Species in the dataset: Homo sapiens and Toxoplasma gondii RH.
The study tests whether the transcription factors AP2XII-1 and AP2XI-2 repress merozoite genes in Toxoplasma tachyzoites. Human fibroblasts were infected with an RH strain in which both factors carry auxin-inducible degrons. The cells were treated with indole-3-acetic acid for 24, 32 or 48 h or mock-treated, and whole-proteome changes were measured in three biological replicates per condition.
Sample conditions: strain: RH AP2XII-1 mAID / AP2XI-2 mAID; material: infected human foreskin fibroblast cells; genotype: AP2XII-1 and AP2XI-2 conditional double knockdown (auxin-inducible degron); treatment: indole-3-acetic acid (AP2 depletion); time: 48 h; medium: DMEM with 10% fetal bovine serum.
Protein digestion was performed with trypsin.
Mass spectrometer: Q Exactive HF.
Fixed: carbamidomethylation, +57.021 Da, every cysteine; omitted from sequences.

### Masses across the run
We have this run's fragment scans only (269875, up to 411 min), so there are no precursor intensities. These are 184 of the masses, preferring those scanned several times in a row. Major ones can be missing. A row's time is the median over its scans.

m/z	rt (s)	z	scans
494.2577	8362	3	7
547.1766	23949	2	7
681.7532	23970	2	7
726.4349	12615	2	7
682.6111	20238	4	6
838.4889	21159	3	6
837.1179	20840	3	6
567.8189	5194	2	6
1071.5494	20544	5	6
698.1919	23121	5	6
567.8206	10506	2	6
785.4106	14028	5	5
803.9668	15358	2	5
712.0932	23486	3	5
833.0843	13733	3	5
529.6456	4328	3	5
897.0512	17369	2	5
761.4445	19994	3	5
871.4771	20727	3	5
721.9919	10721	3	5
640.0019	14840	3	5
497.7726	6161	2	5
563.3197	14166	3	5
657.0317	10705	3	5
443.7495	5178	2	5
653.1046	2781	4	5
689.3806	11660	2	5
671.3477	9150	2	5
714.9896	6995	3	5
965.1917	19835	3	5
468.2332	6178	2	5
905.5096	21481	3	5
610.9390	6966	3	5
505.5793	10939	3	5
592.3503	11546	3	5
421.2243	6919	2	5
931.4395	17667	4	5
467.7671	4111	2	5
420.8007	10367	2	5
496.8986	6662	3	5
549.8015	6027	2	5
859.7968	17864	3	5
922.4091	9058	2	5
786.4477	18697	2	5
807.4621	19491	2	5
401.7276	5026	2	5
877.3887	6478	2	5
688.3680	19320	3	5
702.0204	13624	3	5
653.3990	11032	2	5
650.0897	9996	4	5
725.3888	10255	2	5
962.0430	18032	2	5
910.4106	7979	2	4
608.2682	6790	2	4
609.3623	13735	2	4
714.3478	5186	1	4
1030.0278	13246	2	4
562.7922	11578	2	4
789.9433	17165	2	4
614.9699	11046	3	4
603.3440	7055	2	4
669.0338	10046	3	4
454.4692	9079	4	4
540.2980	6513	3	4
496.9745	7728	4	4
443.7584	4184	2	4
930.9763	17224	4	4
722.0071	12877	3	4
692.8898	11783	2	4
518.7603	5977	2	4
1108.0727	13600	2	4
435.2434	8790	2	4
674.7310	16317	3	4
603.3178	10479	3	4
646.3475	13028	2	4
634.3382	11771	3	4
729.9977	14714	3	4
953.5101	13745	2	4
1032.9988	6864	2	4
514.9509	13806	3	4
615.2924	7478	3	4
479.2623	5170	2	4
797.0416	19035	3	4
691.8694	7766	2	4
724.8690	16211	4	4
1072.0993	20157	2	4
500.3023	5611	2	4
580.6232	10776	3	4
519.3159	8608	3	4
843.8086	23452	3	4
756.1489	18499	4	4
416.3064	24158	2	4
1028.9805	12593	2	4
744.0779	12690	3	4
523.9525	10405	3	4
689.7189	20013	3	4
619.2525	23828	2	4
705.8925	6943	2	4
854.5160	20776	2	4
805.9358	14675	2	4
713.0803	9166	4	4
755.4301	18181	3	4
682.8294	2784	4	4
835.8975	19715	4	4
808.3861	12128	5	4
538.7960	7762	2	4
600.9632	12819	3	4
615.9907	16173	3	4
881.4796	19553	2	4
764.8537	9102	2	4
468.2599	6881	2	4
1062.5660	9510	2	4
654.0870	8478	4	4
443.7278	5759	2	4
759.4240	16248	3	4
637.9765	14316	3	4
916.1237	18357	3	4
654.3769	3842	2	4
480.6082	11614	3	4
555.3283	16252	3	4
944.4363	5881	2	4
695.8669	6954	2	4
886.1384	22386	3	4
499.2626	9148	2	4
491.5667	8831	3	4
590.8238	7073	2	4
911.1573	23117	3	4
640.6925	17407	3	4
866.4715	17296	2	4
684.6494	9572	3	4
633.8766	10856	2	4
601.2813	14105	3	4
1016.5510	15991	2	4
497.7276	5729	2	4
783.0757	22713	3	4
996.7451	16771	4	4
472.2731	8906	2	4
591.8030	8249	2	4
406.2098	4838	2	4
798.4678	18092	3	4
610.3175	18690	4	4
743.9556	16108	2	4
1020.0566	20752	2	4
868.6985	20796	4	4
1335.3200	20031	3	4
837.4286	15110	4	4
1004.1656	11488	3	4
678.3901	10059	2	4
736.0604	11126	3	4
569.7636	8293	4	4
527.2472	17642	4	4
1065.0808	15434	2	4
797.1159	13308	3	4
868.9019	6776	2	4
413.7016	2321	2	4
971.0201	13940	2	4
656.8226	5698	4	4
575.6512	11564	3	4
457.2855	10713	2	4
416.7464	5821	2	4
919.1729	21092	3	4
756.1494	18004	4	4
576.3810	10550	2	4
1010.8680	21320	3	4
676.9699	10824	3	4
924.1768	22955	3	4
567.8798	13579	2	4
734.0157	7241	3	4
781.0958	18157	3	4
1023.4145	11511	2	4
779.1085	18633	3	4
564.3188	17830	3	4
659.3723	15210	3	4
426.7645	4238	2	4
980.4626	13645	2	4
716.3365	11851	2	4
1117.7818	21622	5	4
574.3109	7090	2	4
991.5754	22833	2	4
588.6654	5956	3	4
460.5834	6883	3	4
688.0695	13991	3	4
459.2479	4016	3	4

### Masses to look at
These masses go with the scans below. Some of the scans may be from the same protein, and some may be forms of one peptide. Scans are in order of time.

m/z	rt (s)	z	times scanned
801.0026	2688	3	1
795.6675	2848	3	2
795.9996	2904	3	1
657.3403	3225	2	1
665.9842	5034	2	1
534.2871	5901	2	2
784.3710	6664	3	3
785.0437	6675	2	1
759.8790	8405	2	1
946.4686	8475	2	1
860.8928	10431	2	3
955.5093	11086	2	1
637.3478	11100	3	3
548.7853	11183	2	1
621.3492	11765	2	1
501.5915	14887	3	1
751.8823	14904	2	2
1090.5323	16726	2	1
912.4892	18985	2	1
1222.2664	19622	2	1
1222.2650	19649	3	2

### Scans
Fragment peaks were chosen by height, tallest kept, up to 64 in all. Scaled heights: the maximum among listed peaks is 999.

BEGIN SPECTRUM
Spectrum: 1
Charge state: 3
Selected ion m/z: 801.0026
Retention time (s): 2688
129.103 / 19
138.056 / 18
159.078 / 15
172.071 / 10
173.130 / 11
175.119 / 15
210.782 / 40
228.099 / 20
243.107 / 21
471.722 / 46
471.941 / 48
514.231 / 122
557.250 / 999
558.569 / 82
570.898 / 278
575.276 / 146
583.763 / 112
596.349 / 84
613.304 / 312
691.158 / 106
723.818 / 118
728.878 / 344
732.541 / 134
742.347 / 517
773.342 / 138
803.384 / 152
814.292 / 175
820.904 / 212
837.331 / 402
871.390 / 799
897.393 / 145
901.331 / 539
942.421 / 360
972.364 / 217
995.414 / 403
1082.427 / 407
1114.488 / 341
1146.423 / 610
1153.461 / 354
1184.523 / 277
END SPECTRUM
Top hit: RGNGEVEEANGAASSASDEEM[+15.9949]M[+15.9949]K
Match confidence: 0.99
From: Putative lanp (TGRH88_079790, A0A7J6K6M7, Toxoplasma gondii)
Peak assignments:
| m/z | ion |
|---|---|
| 129.10 | y(1)-H2O |
| 159.08 | int(AS) |
| 172.07 | int(GN) |
| 243.11 | int(ANG) |
| 471.72 | b(9)++ |
| 514.23 | b(5) |
| 557.25 | b(11)++ |
| 583.76 | b(12)-H2O++ |
| 613.30 | b(6) |
| 742.35 | b(7) |
| 814.29 | y(6) |
| 837.33 | y(7)-CH4SO |
| 871.39 | b(8) |
| 901.33 | y(7) |
| 942.42 | b(9) |
| 972.36 | y(8) |
| 1082.43 | y(10)-CH4SO |
| 1146.42 | y(10) |
| 1153.46 | y(11)-CH4SO |
| 1184.52 | b(12) |

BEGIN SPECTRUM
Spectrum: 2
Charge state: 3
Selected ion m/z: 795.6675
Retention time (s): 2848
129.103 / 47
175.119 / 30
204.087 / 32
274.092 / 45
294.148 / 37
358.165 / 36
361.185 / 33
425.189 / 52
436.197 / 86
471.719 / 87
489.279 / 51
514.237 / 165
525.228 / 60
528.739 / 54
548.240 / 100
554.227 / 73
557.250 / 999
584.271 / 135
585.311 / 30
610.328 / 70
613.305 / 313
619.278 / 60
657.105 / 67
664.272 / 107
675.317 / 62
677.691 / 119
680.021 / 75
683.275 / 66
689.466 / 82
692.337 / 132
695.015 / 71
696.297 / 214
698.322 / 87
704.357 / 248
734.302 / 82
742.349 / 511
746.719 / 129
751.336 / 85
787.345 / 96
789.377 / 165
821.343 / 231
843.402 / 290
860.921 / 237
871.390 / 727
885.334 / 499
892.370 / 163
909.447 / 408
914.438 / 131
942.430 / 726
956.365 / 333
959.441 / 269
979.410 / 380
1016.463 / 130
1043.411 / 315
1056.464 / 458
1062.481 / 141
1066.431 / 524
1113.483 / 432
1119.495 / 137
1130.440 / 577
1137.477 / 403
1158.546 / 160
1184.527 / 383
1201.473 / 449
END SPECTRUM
Compared with scan 1, this peptide measures about 16.01 Da lighter. Shared peaks include that scan's b(5), b(6), b(7), b(8), b(9), b(9)++, b(11)++ and b(12). Shifted by that mass: scan 1's y(7) to 885.33, y(8) to 956.37, y(10) to 1130.44.
Top hit: RGNGEVEEANGAASSASDEEMM[+15.9949]K
Match confidence: 0.75
Other candidates: RGNGEVEEANGAASSASDEEM[+15.9949]MK 0.15
From: Putative lanp (TGRH88_079790, A0A7J6K6M7, Toxoplasma gondii)
Peak assignments (first sequence):
| m/z | ion |
|---|---|
| 129.10 | y(1)-H2O |
| 294.15 | y(2) |
| 425.19 | y(3) |
| 436.20 | b(8)++ |
| 471.72 | b(9)++ |
| 514.24 | b(5) |
| 528.74 | b(10)++ |
| 548.24 | b(11)-H2O++ |
| 554.23 | y(4) |
| 557.25 | b(11)++ |
| 585.31 | a(6) |
| 613.31 | b(6) |
| 619.28 | b(13)-H2O++ |
| 683.28 | y(5) |
| 734.30 | y(6)-CH4SO |
| 742.35 | b(7) |
| 843.40 | a(8) |
| 871.39 | b(8) |
| 885.33 | y(7) |
| 892.37 | y(8)-CH4SO |
| 914.44 | a(9) |
| 942.43 | b(9) |
| 956.37 | y(8) |
| 979.41 | y(9)-CH4SO |
| 1043.41 | y(9) |
| 1056.46 | b(10) |
| 1066.43 | y(10)-CH4SO |
| 1113.48 | b(11) |
| 1130.44 | y(10) |
| 1137.48 | y(11)-CH4SO |
| 1184.53 | b(12) |
| 1201.47 | y(11) |

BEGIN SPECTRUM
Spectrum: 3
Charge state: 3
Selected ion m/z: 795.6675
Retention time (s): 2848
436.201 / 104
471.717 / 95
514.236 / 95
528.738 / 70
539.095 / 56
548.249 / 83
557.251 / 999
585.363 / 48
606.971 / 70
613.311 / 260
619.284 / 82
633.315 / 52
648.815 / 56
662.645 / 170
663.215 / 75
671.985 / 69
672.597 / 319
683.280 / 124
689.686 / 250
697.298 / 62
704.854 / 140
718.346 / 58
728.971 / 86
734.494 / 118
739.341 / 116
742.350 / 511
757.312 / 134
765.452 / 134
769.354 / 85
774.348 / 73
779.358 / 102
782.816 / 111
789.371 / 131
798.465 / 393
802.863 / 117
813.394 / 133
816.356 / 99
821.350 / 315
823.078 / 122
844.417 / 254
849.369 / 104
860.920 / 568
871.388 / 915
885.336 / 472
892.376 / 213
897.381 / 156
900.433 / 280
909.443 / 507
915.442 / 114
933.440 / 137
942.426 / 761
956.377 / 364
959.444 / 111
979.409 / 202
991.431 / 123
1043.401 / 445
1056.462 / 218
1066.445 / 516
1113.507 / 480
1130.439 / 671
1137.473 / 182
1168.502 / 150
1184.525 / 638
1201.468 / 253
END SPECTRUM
Top hit: RGNGEVEEANGAASSASDEEM[+15.9949]MK
Match confidence: 0.45
Other candidates: RGNGEVEEANGAASSASDEEMM[+15.9949]K 0.45
From: Putative lanp (TGRH88_079790, A0A7J6K6M7, Toxoplasma gondii)
Peak assignments (first sequence):
| m/z | ion |
|---|---|
| 436.20 | b(8)++ |
| 471.72 | b(9)++ |
| 514.24 | b(5) |
| 528.74 | b(10)++ |
| 548.25 | b(11)-H2O++ |
| 557.25 | b(11)++ |
| 613.31 | b(6) |
| 619.28 | b(13)-H2O++ |
| 683.28 | y(5) |
| 742.35 | b(7) |
| 871.39 | b(8) |
| 885.34 | y(7) |
| 892.38 | y(8)-CH4SO |
| 942.43 | b(9) |
| 956.38 | y(8) |
| 979.41 | y(9)-CH4SO |
| 1043.40 | y(9) |
| 1056.46 | b(10) |
| 1113.51 | b(11) |
| 1130.44 | y(10) |
| 1137.47 | y(11)-CH4SO |
| 1184.53 | b(12) |
| 1201.47 | y(11) |

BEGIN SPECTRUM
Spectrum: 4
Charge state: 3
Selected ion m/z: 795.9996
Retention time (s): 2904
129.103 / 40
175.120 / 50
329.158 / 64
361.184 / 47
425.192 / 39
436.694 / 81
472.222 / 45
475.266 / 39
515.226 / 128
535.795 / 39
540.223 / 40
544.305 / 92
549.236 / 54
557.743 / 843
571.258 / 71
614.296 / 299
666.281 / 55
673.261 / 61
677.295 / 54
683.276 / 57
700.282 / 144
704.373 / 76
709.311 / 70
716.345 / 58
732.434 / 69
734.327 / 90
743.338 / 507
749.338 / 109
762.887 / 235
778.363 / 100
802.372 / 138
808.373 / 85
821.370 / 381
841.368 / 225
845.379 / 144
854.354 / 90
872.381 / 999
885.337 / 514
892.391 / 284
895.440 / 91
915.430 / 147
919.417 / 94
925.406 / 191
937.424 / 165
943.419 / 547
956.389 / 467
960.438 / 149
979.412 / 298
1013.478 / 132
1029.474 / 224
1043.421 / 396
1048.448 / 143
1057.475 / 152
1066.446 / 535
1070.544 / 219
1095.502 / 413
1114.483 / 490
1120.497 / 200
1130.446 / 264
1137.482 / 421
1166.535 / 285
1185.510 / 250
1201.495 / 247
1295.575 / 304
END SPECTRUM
Top hit: RGN[+0.9840]GEVEEANGAASSASDEEM[+15.9949]MK
Match confidence: 0.60
Other candidates: RGN[+0.9840]GEVEEANGAASSASDEEMM[+15.9949]K 0.35
From: Putative lanp (TGRH88_079790, A0A7J6K6M7, Toxoplasma gondii)
Peak assignments (first sequence):
| m/z | ion |
|---|---|
| 129.10 | y(1)-H2O |
| 329.16 | b(3) |
| 425.19 | y(3) |
| 436.69 | b(8)++ |
| 472.22 | b(9)++ |
| 515.23 | b(5) |
| 549.24 | b(11)-NH3++ |
| 557.74 | b(11)++ |
| 614.30 | b(6) |
| 683.28 | y(5) |
| 743.34 | b(7) |
| 872.38 | b(8) |
| 885.34 | y(7) |
| 925.41 | b(9)-H2O |
| 943.42 | b(9) |
| 956.39 | y(8) |
| 979.41 | y(9)-CH4SO |
| 1029.47 | a(10) |
| 1043.42 | y(9) |
| 1057.48 | b(10) |
| 1066.45 | y(10)-CH4SO |
| 1114.48 | b(11) |
| 1130.45 | y(10) |
| 1137.48 | y(11)-CH4SO |
| 1185.51 | b(12) |
| 1201.50 | y(11) |

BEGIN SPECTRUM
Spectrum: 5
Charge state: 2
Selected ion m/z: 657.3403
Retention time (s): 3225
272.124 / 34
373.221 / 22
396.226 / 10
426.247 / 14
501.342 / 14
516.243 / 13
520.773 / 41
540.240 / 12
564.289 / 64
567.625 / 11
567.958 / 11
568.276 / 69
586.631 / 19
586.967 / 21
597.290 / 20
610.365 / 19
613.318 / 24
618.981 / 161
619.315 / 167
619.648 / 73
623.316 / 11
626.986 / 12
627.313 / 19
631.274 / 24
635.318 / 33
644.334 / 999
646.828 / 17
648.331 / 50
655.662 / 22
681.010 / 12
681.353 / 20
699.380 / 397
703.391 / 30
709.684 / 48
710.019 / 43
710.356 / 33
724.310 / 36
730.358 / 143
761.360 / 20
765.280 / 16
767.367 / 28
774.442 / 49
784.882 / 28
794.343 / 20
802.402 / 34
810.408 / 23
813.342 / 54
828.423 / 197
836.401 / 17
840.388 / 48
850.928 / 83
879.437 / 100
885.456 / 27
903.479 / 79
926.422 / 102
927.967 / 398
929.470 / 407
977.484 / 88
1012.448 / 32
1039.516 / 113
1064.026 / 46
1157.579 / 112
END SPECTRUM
Top hit: SVSHEASDLLQK
Match confidence: 0.90
From: Putative lanp (TGRH88_079790, A0A7J6K6M7, Toxoplasma gondii)
Peak assignments:
| m/z | ion |
|---|---|
| 501.34 | y(4) |
| 520.77 | y(9)++ |
| 540.24 | b(5) |
| 564.29 | y(10)++ |
| 648.33 | p-H2O++ |
| 703.39 | y(6) |
| 774.44 | y(7) |
| 813.34 | b(8) |
| 885.46 | y(8)-H2O |
| 903.48 | y(8) |
| 926.42 | b(9) |
| 1039.52 | b(10) |
Likely also present: GVDLTEPTQPTR/2 at m/z 657.34, with b(3) 272.12, y(3) 373.22, y(6) 699.38, y(7) 828.42, y(8) 929.47, y(10) 1157.58

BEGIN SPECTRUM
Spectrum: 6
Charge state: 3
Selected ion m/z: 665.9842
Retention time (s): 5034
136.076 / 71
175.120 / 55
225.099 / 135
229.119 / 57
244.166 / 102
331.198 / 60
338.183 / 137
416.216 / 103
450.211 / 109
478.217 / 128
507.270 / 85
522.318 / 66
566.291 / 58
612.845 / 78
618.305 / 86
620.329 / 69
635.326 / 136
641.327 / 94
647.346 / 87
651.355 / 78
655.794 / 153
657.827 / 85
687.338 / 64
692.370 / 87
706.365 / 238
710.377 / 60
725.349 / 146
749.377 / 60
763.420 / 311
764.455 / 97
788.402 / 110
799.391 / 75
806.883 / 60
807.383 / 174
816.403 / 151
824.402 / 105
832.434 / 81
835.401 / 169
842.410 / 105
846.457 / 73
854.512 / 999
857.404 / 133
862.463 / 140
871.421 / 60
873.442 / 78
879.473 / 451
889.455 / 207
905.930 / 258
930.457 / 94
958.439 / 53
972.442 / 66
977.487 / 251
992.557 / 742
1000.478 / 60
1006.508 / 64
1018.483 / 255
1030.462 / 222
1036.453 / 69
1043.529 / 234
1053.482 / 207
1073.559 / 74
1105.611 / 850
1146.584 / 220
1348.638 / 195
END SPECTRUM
Top hit: GQPTYTSDKETFYFSPK
Match confidence: 0.99
From: Uncharacterized protein (BN1205_062040, V4YRN2, Toxoplasma gondii)
Peak assignments:
| m/z | ion |
|---|---|
| 136.08 | Y immonium |
| 244.17 | y(2) |
| 331.20 | y(3) |
| 641.33 | y(5) |
| 725.35 | y(12)++ |
| 788.40 | y(6) |
| 806.88 | y(13)++ |
| 857.40 | y(14)++ |
| 889.46 | y(7) |
| 905.93 | y(15)++ |
| 1000.48 | y(8)-H2O |
| 1018.48 | y(8) |
| 1146.58 | y(9) |
| 1348.64 | y(11) |
Likely also present: SHILDIEHLPR/2 at m/z 665.37, with y(1) 175.12, b(2) 225.10, b(3) 338.18, y(4) 522.32, b(5) 566.29, y(5) 651.36, y(7) 879.47, y(8) 992.56

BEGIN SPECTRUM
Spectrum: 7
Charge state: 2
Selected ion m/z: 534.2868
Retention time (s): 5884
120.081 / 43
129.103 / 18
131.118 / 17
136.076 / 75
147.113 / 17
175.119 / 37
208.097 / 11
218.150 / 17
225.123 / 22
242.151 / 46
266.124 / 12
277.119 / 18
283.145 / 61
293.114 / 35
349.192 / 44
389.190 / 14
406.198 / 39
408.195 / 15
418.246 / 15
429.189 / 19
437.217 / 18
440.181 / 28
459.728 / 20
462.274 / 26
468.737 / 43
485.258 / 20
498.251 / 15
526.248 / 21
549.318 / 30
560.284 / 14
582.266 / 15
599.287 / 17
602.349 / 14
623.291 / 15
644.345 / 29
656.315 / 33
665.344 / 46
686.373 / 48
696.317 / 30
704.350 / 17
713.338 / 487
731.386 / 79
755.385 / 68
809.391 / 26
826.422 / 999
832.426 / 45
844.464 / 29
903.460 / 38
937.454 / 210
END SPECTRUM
Top hit: LQLGGNYFR
Match confidence: 0.99
From: Putative lanp (TGRH88_079790, A0A7J6K6M7, Toxoplasma gondii)
Peak assignments:
| m/z | ion |
|---|---|
| 120.08 | F immonium |
| 136.08 | Y immonium |
| 175.12 | y(1) |
| 225.12 | b(2)-NH3 |
| 242.15 | b(2) |
| 582.27 | y(4)-NH3 |
| 656.32 | y(5) |
| 696.32 | y(6)-NH3 |
| 713.34 | y(6) |
| 809.39 | y(7)-NH3 |
| 826.42 | y(7) |
| 937.45 | y(8)-NH3 |
Likely also present: AHGYPPQNAFQTLGSHEFK/4 at m/z 533.01, with y(1) 147.11, b(3) 266.12, b(4) 429.19, y(4) 560.28, b(6) 623.29

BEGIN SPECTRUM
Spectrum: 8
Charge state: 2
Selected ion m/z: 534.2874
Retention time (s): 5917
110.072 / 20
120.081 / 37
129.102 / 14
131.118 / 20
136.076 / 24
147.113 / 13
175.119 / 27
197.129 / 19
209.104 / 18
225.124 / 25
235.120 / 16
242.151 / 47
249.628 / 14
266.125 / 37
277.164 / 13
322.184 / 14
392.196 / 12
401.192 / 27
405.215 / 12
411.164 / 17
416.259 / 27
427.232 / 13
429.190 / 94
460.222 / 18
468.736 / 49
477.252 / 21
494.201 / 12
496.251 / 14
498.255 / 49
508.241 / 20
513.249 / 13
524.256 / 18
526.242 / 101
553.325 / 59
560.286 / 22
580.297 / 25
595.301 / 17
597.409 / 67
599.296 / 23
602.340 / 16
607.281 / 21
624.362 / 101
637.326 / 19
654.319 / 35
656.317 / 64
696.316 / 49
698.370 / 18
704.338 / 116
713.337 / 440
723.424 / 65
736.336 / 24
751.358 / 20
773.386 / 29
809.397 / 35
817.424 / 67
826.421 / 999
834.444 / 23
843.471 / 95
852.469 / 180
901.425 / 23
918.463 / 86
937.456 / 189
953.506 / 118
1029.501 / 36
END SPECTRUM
The same precursor as scan 7. Shared peaks include scan 7's b(2), y(1), y(5), y(6) and y(7).
Top hit: LQLGGNYFR
Match confidence: 0.99
From: Putative lanp (TGRH88_079790, A0A7J6K6M7, Toxoplasma gondii)
Peak assignments:
| m/z | ion |
|---|---|
| 120.08 | F immonium |
| 136.08 | Y immonium |
| 175.12 | y(1) |
| 225.12 | b(2)-NH3 |
| 242.15 | b(2) |
| 599.30 | y(4) |
| 656.32 | y(5) |
| 696.32 | y(6)-NH3 |
| 713.34 | y(6) |
| 809.40 | y(7)-NH3 |
| 826.42 | y(7) |
| 937.46 | y(8)-NH3 |
Likely also present: AHGYPPQNAFQTLGSHEFK/4 at m/z 533.01, with y(1) 147.11, b(2) 209.10, b(3) 266.13, b(4) 429.19, b(5) 526.24, y(4) 560.29, y(6) 704.34, b(7) 751.36, y(7) 817.42

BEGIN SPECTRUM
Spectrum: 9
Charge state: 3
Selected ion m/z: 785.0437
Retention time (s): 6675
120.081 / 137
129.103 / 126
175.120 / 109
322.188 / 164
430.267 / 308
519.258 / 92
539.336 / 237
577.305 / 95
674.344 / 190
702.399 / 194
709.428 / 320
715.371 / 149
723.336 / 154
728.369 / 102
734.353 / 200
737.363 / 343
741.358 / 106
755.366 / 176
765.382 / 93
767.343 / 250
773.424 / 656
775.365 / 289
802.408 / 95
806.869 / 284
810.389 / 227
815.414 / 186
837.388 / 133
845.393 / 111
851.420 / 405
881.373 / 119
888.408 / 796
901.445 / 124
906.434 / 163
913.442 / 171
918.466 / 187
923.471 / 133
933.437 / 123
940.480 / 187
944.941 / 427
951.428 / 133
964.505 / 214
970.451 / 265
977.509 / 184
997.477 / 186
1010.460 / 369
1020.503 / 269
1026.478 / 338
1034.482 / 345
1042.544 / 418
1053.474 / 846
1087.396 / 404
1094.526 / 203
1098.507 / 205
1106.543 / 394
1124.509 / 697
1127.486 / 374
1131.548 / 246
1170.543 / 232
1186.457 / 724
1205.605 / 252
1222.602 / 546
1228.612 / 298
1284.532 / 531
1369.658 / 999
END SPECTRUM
Top hit: FTCN[+0.9840]QTGLHSVEGFPVM[+15.9949]PSVK selected as M+1
Match confidence: 0.50
Other candidates: FTCNQTGLHSVEGFPVM[+15.9949]PSVK selected as M+2 0.25; FTCNQ[+0.9840]TGLHSVEGFPVM[+15.9949]PSVK selected as M+1 0.15
From: Putative lanp (TGRH88_079790, A0A7J6K6M7, Toxoplasma gondii)
Peak assignments (first sequence):
| m/z | ion |
|---|---|
| 120.08 | F immonium |
| 129.10 | y(1)-H2O |
| 430.27 | y(4) |
| 577.31 | y(5) |
| 709.43 | y(7)-CH4SO |
| 715.37 | y(13)++ |
| 773.42 | y(7) |
| 888.41 | b(16)++ |
| 977.51 | y(9) |
| 1010.46 | b(18)++ |
| 1094.53 | y(20)-NH3++ |
| 1106.54 | y(10) |
| 1205.61 | y(11) |

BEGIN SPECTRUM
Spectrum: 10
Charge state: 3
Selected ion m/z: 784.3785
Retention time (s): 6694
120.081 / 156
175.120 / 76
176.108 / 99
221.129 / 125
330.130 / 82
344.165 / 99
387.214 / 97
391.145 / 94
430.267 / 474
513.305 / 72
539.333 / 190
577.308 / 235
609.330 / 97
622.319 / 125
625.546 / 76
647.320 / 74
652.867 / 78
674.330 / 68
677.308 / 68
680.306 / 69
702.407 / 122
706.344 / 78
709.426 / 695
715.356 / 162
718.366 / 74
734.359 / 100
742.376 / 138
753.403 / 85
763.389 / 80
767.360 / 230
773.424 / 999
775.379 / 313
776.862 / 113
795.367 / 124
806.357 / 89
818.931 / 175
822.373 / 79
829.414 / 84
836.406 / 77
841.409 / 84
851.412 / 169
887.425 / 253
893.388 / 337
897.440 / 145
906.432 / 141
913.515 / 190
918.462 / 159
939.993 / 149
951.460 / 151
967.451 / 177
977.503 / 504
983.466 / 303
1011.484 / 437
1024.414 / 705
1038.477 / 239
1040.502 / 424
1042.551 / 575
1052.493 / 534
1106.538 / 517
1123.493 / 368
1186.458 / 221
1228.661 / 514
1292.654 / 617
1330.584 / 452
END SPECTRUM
Top hit: FTCNQTGLHSVEGFPVM[+15.9949]PSVK
Match confidence: 0.90
From: Putative lanp (TGRH88_079790, A0A7J6K6M7, Toxoplasma gondii)
Peak assignments:
| m/z | ion |
|---|---|
| 120.08 | F immonium |
| 221.13 | a(2) |
| 344.17 | int(PVM[+15.9949]) |
| 387.21 | y(7)++ |
| 391.15 | b(3)-H2O |
| 430.27 | y(4) |
| 513.31 | y(5)-CH4SO |
| 577.31 | y(5) |
| 706.34 | y(13)-H2O++ |
| 709.43 | y(7)-CH4SO |
| 715.36 | y(13)++ |
| 763.39 | y(14)-NH3++ |
| 773.42 | y(7) |
| 913.52 | y(9)-CH4SO |
| 977.50 | y(9) |
| 1042.55 | y(10)-CH4SO |
| 1106.54 | y(10) |
| 1228.66 | y(12)-CH4SO |
| 1292.65 | y(12) |

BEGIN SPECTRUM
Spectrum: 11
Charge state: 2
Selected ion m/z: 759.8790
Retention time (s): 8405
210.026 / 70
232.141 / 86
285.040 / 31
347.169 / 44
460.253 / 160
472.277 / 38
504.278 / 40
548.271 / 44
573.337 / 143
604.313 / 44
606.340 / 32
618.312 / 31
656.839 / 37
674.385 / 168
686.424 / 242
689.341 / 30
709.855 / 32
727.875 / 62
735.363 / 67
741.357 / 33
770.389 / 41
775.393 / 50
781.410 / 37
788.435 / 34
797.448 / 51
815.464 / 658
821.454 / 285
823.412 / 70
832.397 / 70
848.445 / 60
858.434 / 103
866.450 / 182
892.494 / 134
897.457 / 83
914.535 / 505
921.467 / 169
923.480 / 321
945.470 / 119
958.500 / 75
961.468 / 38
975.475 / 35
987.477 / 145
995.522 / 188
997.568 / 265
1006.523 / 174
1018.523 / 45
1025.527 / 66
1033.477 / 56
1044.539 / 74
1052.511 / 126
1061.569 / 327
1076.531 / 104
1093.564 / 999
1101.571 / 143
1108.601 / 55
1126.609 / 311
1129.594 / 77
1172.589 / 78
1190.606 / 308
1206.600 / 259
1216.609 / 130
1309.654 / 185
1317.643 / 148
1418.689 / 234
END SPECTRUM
Top hit: AAGEEM[+15.9949]VELILDGR
Match confidence: 0.99
From: Putative lanp (TGRH88_079790, A0A7J6K6M7, Toxoplasma gondii)
Peak assignments:
| m/z | ion |
|---|---|
| 232.14 | y(2) |
| 347.17 | y(3) |
| 460.25 | y(4) |
| 573.34 | y(5) |
| 686.42 | y(6) |
| 797.45 | y(7)-H2O |
| 815.46 | y(7) |
| 914.54 | y(8) |
| 997.57 | y(9)-CH4SO |
| 1044.54 | y(9)-NH3 |
| 1061.57 | y(9) |
| 1126.61 | y(10)-CH4SO |
| 1172.59 | b(11) |
| 1190.61 | y(10) |
Likely also present: FYGPEGPYGVFAGR/2 at m/z 758.87, with y(6) 606.34, y(8) 866.45, y(9) 923.48, y(12) 1206.60

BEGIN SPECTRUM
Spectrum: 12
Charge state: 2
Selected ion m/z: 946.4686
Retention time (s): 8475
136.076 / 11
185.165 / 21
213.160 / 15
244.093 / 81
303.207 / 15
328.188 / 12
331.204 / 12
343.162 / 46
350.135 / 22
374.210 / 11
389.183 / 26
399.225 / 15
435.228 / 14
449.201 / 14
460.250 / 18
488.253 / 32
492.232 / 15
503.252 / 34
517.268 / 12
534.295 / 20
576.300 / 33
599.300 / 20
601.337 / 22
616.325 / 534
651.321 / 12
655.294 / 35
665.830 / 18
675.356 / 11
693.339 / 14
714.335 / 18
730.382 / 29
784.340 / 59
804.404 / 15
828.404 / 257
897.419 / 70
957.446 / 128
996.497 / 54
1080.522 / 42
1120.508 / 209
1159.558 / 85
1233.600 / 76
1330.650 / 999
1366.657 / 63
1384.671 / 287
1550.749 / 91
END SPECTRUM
Top hit: VIEGYPLYEPDPALCR
Match confidence: 0.99
From: Uncharacterized protein (BN1205_062040, V4YRN2, Toxoplasma gondii)
Peak assignments:
| m/z | ion |
|---|---|
| 136.08 | Y immonium |
| 185.17 | a(2) |
| 213.16 | b(2) |
| 350.14 | int(EGY) |
| 374.21 | int(YPL) |
| 399.23 | b(4) |
| 503.25 | int(PLYE) |
| 599.30 | y(5)-NH3 |
| 616.33 | y(5) |
| 665.83 | y(11)++ |
| 828.40 | y(7) |
| 957.45 | y(8) |
| 1120.51 | y(9) |
| 1233.60 | y(10) |
| 1330.65 | y(11) |
| 1550.75 | y(13) |

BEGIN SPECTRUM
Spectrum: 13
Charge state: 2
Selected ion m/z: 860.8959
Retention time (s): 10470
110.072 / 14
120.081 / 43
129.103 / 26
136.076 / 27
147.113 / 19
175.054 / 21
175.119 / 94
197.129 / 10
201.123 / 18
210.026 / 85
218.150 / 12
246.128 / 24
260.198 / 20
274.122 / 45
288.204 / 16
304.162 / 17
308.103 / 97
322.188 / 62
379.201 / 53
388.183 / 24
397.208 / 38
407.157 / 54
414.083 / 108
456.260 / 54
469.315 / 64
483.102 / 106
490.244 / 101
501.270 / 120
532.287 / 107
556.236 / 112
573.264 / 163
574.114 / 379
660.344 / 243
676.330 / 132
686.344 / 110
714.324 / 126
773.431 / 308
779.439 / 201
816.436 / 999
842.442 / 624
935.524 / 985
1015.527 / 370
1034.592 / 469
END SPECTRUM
Top hit: unidentified

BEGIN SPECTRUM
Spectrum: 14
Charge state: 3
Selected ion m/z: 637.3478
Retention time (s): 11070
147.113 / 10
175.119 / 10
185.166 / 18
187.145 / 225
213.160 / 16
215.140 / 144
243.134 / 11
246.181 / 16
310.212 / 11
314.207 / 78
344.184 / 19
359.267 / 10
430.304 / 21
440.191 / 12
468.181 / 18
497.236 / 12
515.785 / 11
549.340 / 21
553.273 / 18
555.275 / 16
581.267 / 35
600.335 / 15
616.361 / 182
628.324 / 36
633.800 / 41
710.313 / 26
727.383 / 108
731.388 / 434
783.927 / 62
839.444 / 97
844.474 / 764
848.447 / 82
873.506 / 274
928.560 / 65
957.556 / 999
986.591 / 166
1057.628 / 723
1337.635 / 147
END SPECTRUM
Top hit: TLELTDNHISGGLEALVK
Match confidence: 0.98
From: Putative lanp (TGRH88_079790, A0A7J6K6M7, Toxoplasma gondii)
Peak assignments:
| m/z | ion |
|---|---|
| 147.11 | y(1) |
| 187.15 | a(2) |
| 215.14 | b(2) |
| 246.18 | y(2) |
| 344.18 | b(3) |
| 359.27 | y(3) |
| 430.30 | y(4) |
| 468.18 | int(TDNH) |
| 727.38 | y(14)++ |
| 783.93 | y(15)++ |
| 839.44 | y(16)-H2O++ |
| 848.45 | y(16)++ |
| 873.51 | y(9) |
| 986.59 | y(10) |

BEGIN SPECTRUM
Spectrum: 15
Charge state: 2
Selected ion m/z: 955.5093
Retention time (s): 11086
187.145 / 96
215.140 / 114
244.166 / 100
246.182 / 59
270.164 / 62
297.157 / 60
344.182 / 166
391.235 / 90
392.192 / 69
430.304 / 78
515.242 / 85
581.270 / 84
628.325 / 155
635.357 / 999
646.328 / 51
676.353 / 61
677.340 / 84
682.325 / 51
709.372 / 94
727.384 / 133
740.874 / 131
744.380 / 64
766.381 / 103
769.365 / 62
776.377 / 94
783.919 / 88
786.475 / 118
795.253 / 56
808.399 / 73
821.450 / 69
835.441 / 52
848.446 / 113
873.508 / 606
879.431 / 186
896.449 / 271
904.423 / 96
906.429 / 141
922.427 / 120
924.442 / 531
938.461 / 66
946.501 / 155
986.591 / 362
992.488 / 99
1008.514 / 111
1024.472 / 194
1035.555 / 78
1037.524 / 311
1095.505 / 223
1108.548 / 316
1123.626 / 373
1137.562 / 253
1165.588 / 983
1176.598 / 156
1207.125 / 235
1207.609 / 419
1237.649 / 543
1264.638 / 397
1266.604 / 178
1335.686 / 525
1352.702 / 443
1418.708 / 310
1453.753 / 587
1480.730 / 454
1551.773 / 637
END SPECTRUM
Same neutral mass as scan 14, in a different charge state and at about the same time. The peaks in common include that scan's b(3), y(2), y(4), y(9), y(10), y(14)++, y(15)++ and y(16)++.
Top hit: TLELTDNHISGGLEALVK
Match confidence: 0.90
From: Putative lanp (TGRH88_079790, A0A7J6K6M7, Toxoplasma gondii)
Peak assignments:
| m/z | ion |
|---|---|
| 187.15 | a(2) |
| 215.14 | b(2) |
| 246.18 | y(2) |
| 344.18 | b(3) |
| 430.30 | y(4) |
| 676.35 | b(13)++ |
| 727.38 | y(14)++ |
| 740.87 | b(14)++ |
| 769.37 | b(7)-H2O |
| 776.38 | b(15)++ |
| 783.92 | y(15)++ |
| 786.48 | y(8) |
| 848.45 | y(16)++ |
| 873.51 | y(9) |
| 896.45 | a(8) |
| 906.43 | b(8)-H2O |
| 924.44 | b(8) |
| 946.50 | p-H2O++ |
| 986.59 | y(10) |
| 1037.52 | b(9) |
| 1123.63 | y(11) |
| 1335.69 | y(13)-NH3 |
| 1352.70 | y(13) |
| 1453.75 | y(14) |
| 1480.73 | b(14) |
| 1551.77 | b(15) |

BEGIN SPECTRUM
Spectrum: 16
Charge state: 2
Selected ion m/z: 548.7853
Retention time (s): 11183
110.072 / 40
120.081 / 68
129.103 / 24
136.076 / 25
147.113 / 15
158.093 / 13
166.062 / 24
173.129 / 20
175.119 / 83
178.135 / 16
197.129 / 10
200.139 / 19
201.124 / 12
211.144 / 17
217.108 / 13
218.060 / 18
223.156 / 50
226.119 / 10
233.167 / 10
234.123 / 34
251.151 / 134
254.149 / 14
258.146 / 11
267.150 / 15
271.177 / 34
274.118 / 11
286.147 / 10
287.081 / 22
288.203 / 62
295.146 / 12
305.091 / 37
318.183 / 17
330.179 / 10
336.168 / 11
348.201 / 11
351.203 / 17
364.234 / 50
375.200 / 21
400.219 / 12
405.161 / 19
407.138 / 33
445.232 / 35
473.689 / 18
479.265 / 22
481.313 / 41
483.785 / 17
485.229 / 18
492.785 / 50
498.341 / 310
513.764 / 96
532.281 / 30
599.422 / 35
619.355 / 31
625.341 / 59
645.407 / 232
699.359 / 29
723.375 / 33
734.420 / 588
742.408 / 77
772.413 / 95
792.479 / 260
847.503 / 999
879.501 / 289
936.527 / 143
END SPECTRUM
Top hit: CGSFFPLIR
Match confidence: 0.99
From: Uncharacterized protein (BN1205_062040, V4YRN2, Toxoplasma gondii)
Peak assignments:
| m/z | ion |
|---|---|
| 120.08 | F immonium |
| 158.09 | y(1)-NH3 |
| 175.12 | y(1) |
| 218.06 | b(2) |
| 271.18 | y(2)-NH3 |
| 287.08 | b(3)-H2O |
| 288.20 | y(2) |
| 305.09 | b(3) |
| 481.31 | y(4)-NH3 |
| 498.34 | y(4) |
| 645.41 | y(5) |
| 792.48 | y(6) |
| 879.50 | y(7) |
| 936.53 | y(8) |

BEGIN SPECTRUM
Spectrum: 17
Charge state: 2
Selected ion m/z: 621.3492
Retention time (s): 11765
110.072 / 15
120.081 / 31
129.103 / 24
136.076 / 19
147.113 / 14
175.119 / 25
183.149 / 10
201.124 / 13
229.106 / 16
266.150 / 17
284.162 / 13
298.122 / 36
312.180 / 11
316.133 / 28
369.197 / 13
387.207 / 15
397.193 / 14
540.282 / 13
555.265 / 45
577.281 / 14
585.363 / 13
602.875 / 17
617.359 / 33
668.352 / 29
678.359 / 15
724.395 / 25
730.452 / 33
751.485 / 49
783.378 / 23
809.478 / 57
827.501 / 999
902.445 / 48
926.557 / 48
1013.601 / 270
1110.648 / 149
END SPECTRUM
Top hit: MPSVPLSLLER
Match confidence: 0.99
From: Uncharacterized protein (BN1205_062040, V4YRN2, Toxoplasma gondii)
Peak assignments:
| m/z | ion |
|---|---|
| 175.12 | y(1) |
| 201.12 | int(LS) |
| 266.15 | int(PSV-H2O) |
| 284.16 | int(PSV) |
| 298.12 | b(3)-H2O |
| 316.13 | b(3) |
| 397.19 | b(4)-H2O |
| 617.36 | y(5) |
| 730.45 | y(6) |
| 809.48 | y(7)-H2O |
| 827.50 | y(7) |
| 926.56 | y(8) |
| 1013.60 | y(9) |
| 1110.65 | y(10) |

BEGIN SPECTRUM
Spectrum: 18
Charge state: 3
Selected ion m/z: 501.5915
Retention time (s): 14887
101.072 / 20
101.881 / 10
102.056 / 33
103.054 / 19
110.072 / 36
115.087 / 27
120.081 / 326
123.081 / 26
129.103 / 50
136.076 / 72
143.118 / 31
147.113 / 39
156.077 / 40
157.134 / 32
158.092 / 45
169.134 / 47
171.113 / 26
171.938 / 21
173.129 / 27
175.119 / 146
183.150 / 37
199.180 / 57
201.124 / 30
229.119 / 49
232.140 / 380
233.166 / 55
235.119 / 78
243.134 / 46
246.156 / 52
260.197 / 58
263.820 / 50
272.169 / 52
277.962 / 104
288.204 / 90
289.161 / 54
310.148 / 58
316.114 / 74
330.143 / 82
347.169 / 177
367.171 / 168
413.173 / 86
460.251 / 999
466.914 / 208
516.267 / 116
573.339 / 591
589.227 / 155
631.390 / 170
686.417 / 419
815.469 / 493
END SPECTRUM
Against scan 11, this peptide measures about 15.99 Da lighter. Shared peaks include that scan's y(2), y(3), y(4), y(5), y(6) and y(7).
Top hit: AAGEEMVELILDGR
Match confidence: 0.99
From: Putative lanp (TGRH88_079790, A0A7J6K6M7, Toxoplasma gondii)
Peak assignments:
| m/z | ion |
|---|---|
| 102.06 | E immonium |
| 115.09 | a(2) |
| 158.09 | y(1)-NH3 |
| 175.12 | y(1) |
| 201.12 | int(VE-CO) |
| 229.12 | int(VE) |
| 232.14 | y(2) |
| 243.13 | int(EL) |
| 316.11 | int(GEE) |
| 330.14 | y(3)-NH3 |
| 347.17 | y(3) |
| 460.25 | y(4) |
| 573.34 | y(5) |
| 589.23 | b(6) |
| 686.42 | y(6) |
| 815.47 | y(7) |

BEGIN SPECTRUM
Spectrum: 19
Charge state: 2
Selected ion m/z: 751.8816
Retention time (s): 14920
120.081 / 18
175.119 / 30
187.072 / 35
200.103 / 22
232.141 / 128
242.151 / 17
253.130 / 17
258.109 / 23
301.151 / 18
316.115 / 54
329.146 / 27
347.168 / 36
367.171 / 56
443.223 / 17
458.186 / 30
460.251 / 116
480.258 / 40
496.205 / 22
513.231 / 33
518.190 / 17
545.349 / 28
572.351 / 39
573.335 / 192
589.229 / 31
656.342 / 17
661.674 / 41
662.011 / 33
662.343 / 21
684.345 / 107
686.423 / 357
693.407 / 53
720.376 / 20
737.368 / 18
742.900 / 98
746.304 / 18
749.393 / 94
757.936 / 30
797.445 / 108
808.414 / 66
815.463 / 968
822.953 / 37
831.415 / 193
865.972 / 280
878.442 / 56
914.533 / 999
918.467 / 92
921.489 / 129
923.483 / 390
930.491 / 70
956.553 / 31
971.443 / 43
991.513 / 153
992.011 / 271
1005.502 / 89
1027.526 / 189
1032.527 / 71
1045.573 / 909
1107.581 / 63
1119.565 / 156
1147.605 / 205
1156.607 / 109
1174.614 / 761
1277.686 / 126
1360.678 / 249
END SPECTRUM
Same neutral mass as scan 18, in a different charge state. The peaks in common include that scan's b(6), y(1), y(2), y(3), y(4), y(5), y(6) and y(7).
Top hit: AAGEEMVELILDGR
Match confidence: 0.99
From: Putative lanp (TGRH88_079790, A0A7J6K6M7, Toxoplasma gondii)
Peak assignments:
| m/z | ion |
|---|---|
| 175.12 | y(1) |
| 187.07 | int(GE) |
| 200.10 | b(3) |
| 232.14 | y(2) |
| 258.11 | int(AGE) |
| 301.15 | a(4) |
| 316.12 | int(GEE) |
| 329.15 | b(4) |
| 347.17 | y(3) |
| 443.22 | y(4)-NH3 |
| 458.19 | b(5) |
| 460.25 | y(4) |
| 573.34 | y(5) |
| 589.23 | b(6) |
| 686.42 | y(6) |
| 797.45 | y(7)-H2O |
| 815.46 | y(7) |
| 914.53 | y(8) |
| 1045.57 | y(9) |
| 1174.61 | y(10) |
| 1360.68 | y(12) |
Likely also present: LAGLGVLEGFQELR/2 at m/z 751.42, with b(3) 242.15, y(6) 749.39, y(7) 878.44, y(10) 1147.61

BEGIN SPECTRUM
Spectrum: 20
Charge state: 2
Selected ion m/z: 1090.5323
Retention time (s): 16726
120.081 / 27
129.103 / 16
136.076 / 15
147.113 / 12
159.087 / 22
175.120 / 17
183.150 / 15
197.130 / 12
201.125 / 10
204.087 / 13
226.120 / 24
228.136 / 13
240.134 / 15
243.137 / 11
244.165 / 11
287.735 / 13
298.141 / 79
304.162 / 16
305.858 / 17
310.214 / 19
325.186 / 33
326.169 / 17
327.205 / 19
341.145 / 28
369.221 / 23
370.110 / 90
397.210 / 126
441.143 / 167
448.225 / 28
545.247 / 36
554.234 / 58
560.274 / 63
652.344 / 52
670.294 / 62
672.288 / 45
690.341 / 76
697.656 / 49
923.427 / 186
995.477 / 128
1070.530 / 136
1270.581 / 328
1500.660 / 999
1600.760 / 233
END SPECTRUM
Top hit: LAPAEVVTEFEAFSEAGQER
Match confidence: 0.90
From: Putative transmembrane protein (BN1205_005530, B6KGR1, Toxoplasma gondii)
Peak assignments:
| m/z | ion |
|---|---|
| 120.08 | F immonium |
| 175.12 | y(1) |
| 201.13 | int(VT) |
| 240.13 | int(APA) |
| 298.14 | int(PAE) |
| 304.16 | y(2) |
| 397.21 | int(PAEV) |
| 560.27 | y(5) |
| 672.29 | y(6)-NH3 |
| 923.43 | y(8) |
| 1270.58 | y(11) |
| 1500.66 | y(13) |

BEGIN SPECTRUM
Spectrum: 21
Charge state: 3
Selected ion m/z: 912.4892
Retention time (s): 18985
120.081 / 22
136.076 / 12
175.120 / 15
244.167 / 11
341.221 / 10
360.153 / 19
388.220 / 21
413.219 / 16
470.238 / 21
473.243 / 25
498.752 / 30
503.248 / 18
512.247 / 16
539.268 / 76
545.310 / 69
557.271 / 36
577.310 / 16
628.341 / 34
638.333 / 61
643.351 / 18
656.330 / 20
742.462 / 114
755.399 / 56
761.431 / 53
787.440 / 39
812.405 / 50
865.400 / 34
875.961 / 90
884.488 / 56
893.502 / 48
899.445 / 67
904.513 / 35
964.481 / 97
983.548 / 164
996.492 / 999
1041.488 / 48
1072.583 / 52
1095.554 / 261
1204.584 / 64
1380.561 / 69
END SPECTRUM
Top hit: LVQAPFDLVPPAFGSVVPSGQAAFYR selected as M+2
Match confidence: 0.90
From: Uncharacterized protein (BN1205_062040, V4YRN2, Toxoplasma gondii)
Peak assignments:
| m/z | ion |
|---|---|
| 120.08 | F immonium |
| 136.08 | Y immonium |
| 175.12 | y(1) |
| 341.22 | b(3) |
| 413.22 | int(PPAF) |
| 470.24 | int(PPAFG) |
| 473.24 | int(PFDL) |
| 498.75 | y(9)++ |
| 512.25 | int(PSGQAA) |
| 539.27 | y(4)-NH3 |
| 557.27 | int(PPAFGS) |
| 812.41 | y(7) |
| 875.96 | y(17)++ |
| 884.49 | b(8) |
| 899.45 | y(8) |
| 983.55 | b(9) |
| 996.49 | y(9) |
| 1095.55 | y(10) |

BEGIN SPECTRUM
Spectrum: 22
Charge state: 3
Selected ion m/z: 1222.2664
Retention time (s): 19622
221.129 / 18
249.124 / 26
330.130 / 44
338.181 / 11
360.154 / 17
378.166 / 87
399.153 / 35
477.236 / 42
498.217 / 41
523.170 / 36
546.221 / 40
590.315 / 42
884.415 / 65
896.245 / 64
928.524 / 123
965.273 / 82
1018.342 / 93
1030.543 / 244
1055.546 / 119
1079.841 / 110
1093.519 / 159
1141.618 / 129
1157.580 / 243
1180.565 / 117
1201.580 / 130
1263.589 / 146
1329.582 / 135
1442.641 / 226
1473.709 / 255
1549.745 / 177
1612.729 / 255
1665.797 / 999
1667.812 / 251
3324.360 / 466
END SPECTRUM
Top hit: TFEVLEPLKDLCN[+0.9840]LEHLGLDM[+15.9949]SPISNQSEYR
Match confidence: 0.65
Other candidates: TFEVLEPLKDLCNLEHLGLDM[+15.9949]SPISNQSEYR selected as M+1 0.25
From: Putative lanp (TGRH88_079790, A0A7J6K6M7, Toxoplasma gondii)
Peak assignments (first sequence):
| m/z | ion |
|---|---|
| 221.13 | a(2) |
| 249.12 | b(2) |
| 338.18 | y(2) |
| 360.15 | b(3)-H2O |
| 378.17 | b(3) |
| 477.24 | b(4) |
| 590.32 | b(5) |
| 1055.55 | b(18)++ |
| 1093.52 | y(9) |
| 1180.57 | y(10) |
| 1442.64 | y(12) |
| 1473.71 | y(25)++ |
| 1612.73 | y(14) |

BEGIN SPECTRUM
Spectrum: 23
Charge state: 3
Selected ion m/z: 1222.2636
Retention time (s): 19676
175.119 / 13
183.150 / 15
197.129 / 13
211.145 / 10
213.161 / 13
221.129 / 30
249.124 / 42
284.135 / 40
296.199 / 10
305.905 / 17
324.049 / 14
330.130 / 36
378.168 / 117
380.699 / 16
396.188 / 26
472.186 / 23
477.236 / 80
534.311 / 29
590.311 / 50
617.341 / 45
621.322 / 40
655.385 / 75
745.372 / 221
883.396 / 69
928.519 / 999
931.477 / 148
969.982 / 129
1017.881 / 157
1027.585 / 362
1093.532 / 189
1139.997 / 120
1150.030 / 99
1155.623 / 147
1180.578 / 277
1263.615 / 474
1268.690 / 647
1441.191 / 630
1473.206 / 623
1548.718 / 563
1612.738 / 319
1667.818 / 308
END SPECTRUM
Top hit: TFEVLEPLKDLCNLEHLGLDM[+15.9949]SPISNQSEYR selected as M+1
Match confidence: 0.90
From: Putative lanp (TGRH88_079790, A0A7J6K6M7, Toxoplasma gondii)
Peak assignments:
| m/z | ion |
|---|---|
| 175.12 | y(1) |
| 221.13 | a(2) |
| 249.12 | b(2) |
| 378.17 | b(3) |
| 477.24 | b(4) |
| 590.31 | b(5) |
| 883.40 | y(7) |
| 969.98 | b(16)++ |
| 1093.53 | y(9) |
| 1180.58 | y(10) |
| 1268.69 | b(11)-NH3 |
| 1473.21 | y(25)++ |
| 1612.74 | y(14) |

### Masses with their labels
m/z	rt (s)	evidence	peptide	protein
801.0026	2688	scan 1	RGNGEVEEANGAASSASDEEM[+15.9949]M[+15.9949]K	Putative lanp (A0A7J6K6M7)
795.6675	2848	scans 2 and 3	RGNGEVEEANGAASSASDEEMM[+15.9949]K (site uncertain)	Putative lanp (A0A7J6K6M7)
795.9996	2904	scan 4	RGN[+0.9840]GEVEEANGAASSASDEEM[+15.9949]MK (site uncertain)	Putative lanp (A0A7J6K6M7)
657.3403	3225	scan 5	SVSHEASDLLQK	Putative lanp (A0A7J6K6M7)
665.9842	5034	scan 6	GQPTYTSDKETFYFSPK	Uncharacterized protein (V4YRN2)
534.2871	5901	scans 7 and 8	LQLGGNYFR	Putative lanp (A0A7J6K6M7)
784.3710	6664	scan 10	FTCNQTGLHSVEGFPVM[+15.9949]PSVK	Putative lanp (A0A7J6K6M7)
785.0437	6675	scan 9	FTCN[+0.9840]QTGLHSVEGFPVM[+15.9949]PSVK selected as M+1 (uncertain)	Putative lanp (A0A7J6K6M7)
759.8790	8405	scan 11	AAGEEM[+15.9949]VELILDGR	Putative lanp (A0A7J6K6M7)
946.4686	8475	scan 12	VIEGYPLYEPDPALCR	Uncharacterized protein (V4YRN2)
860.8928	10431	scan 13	no label	-
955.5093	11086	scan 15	TLELTDNHISGGLEALVK	Putative lanp (A0A7J6K6M7)
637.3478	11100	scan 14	TLELTDNHISGGLEALVK	Putative lanp (A0A7J6K6M7)
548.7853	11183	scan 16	CGSFFPLIR	Uncharacterized protein (V4YRN2)
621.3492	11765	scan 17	MPSVPLSLLER	Uncharacterized protein (V4YRN2)
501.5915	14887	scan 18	AAGEEMVELILDGR	Putative lanp (A0A7J6K6M7)
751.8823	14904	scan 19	AAGEEMVELILDGR	Putative lanp (A0A7J6K6M7)
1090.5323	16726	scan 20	LAPAEVVTEFEAFSEAGQER	Putative transmembrane protein (B6KGR1)
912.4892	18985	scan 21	LVQAPFDLVPPAFGSVVPSGQAAFYR selected as M+2	Uncharacterized protein (V4YRN2)
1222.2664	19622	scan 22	TFEVLEPLKDLCN[+0.9840]LEHLGLDM[+15.9949]SPISNQSEYR (uncertain)	Putative lanp (A0A7J6K6M7)
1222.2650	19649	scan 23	TFEVLEPLKDLCNLEHLGLDM[+15.9949]SPISNQSEYR selected as M+1	Putative lanp (A0A7J6K6M7)

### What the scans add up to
- Scans 1, 2, 3, 4, 5, 7, 8, 9, 10, 11, 14, 15, 18, 19, 22 and 23: 7 peptides of Putative lanp (TGRH88_079790, A0A7J6K6M7, Toxoplasma gondii). These scans cover residues 16-52, 56-67, 74-112 and 120-159 of its 283 residues.
- Scans 6, 12, 16, 17 and 21: 5 peptides of Uncharacterized protein (BN1205_062040, V4YRN2, Toxoplasma gondii). These scans cover residues 191-207, 260-270, 289-297, 334-359 and 471-486 of its 720 residues.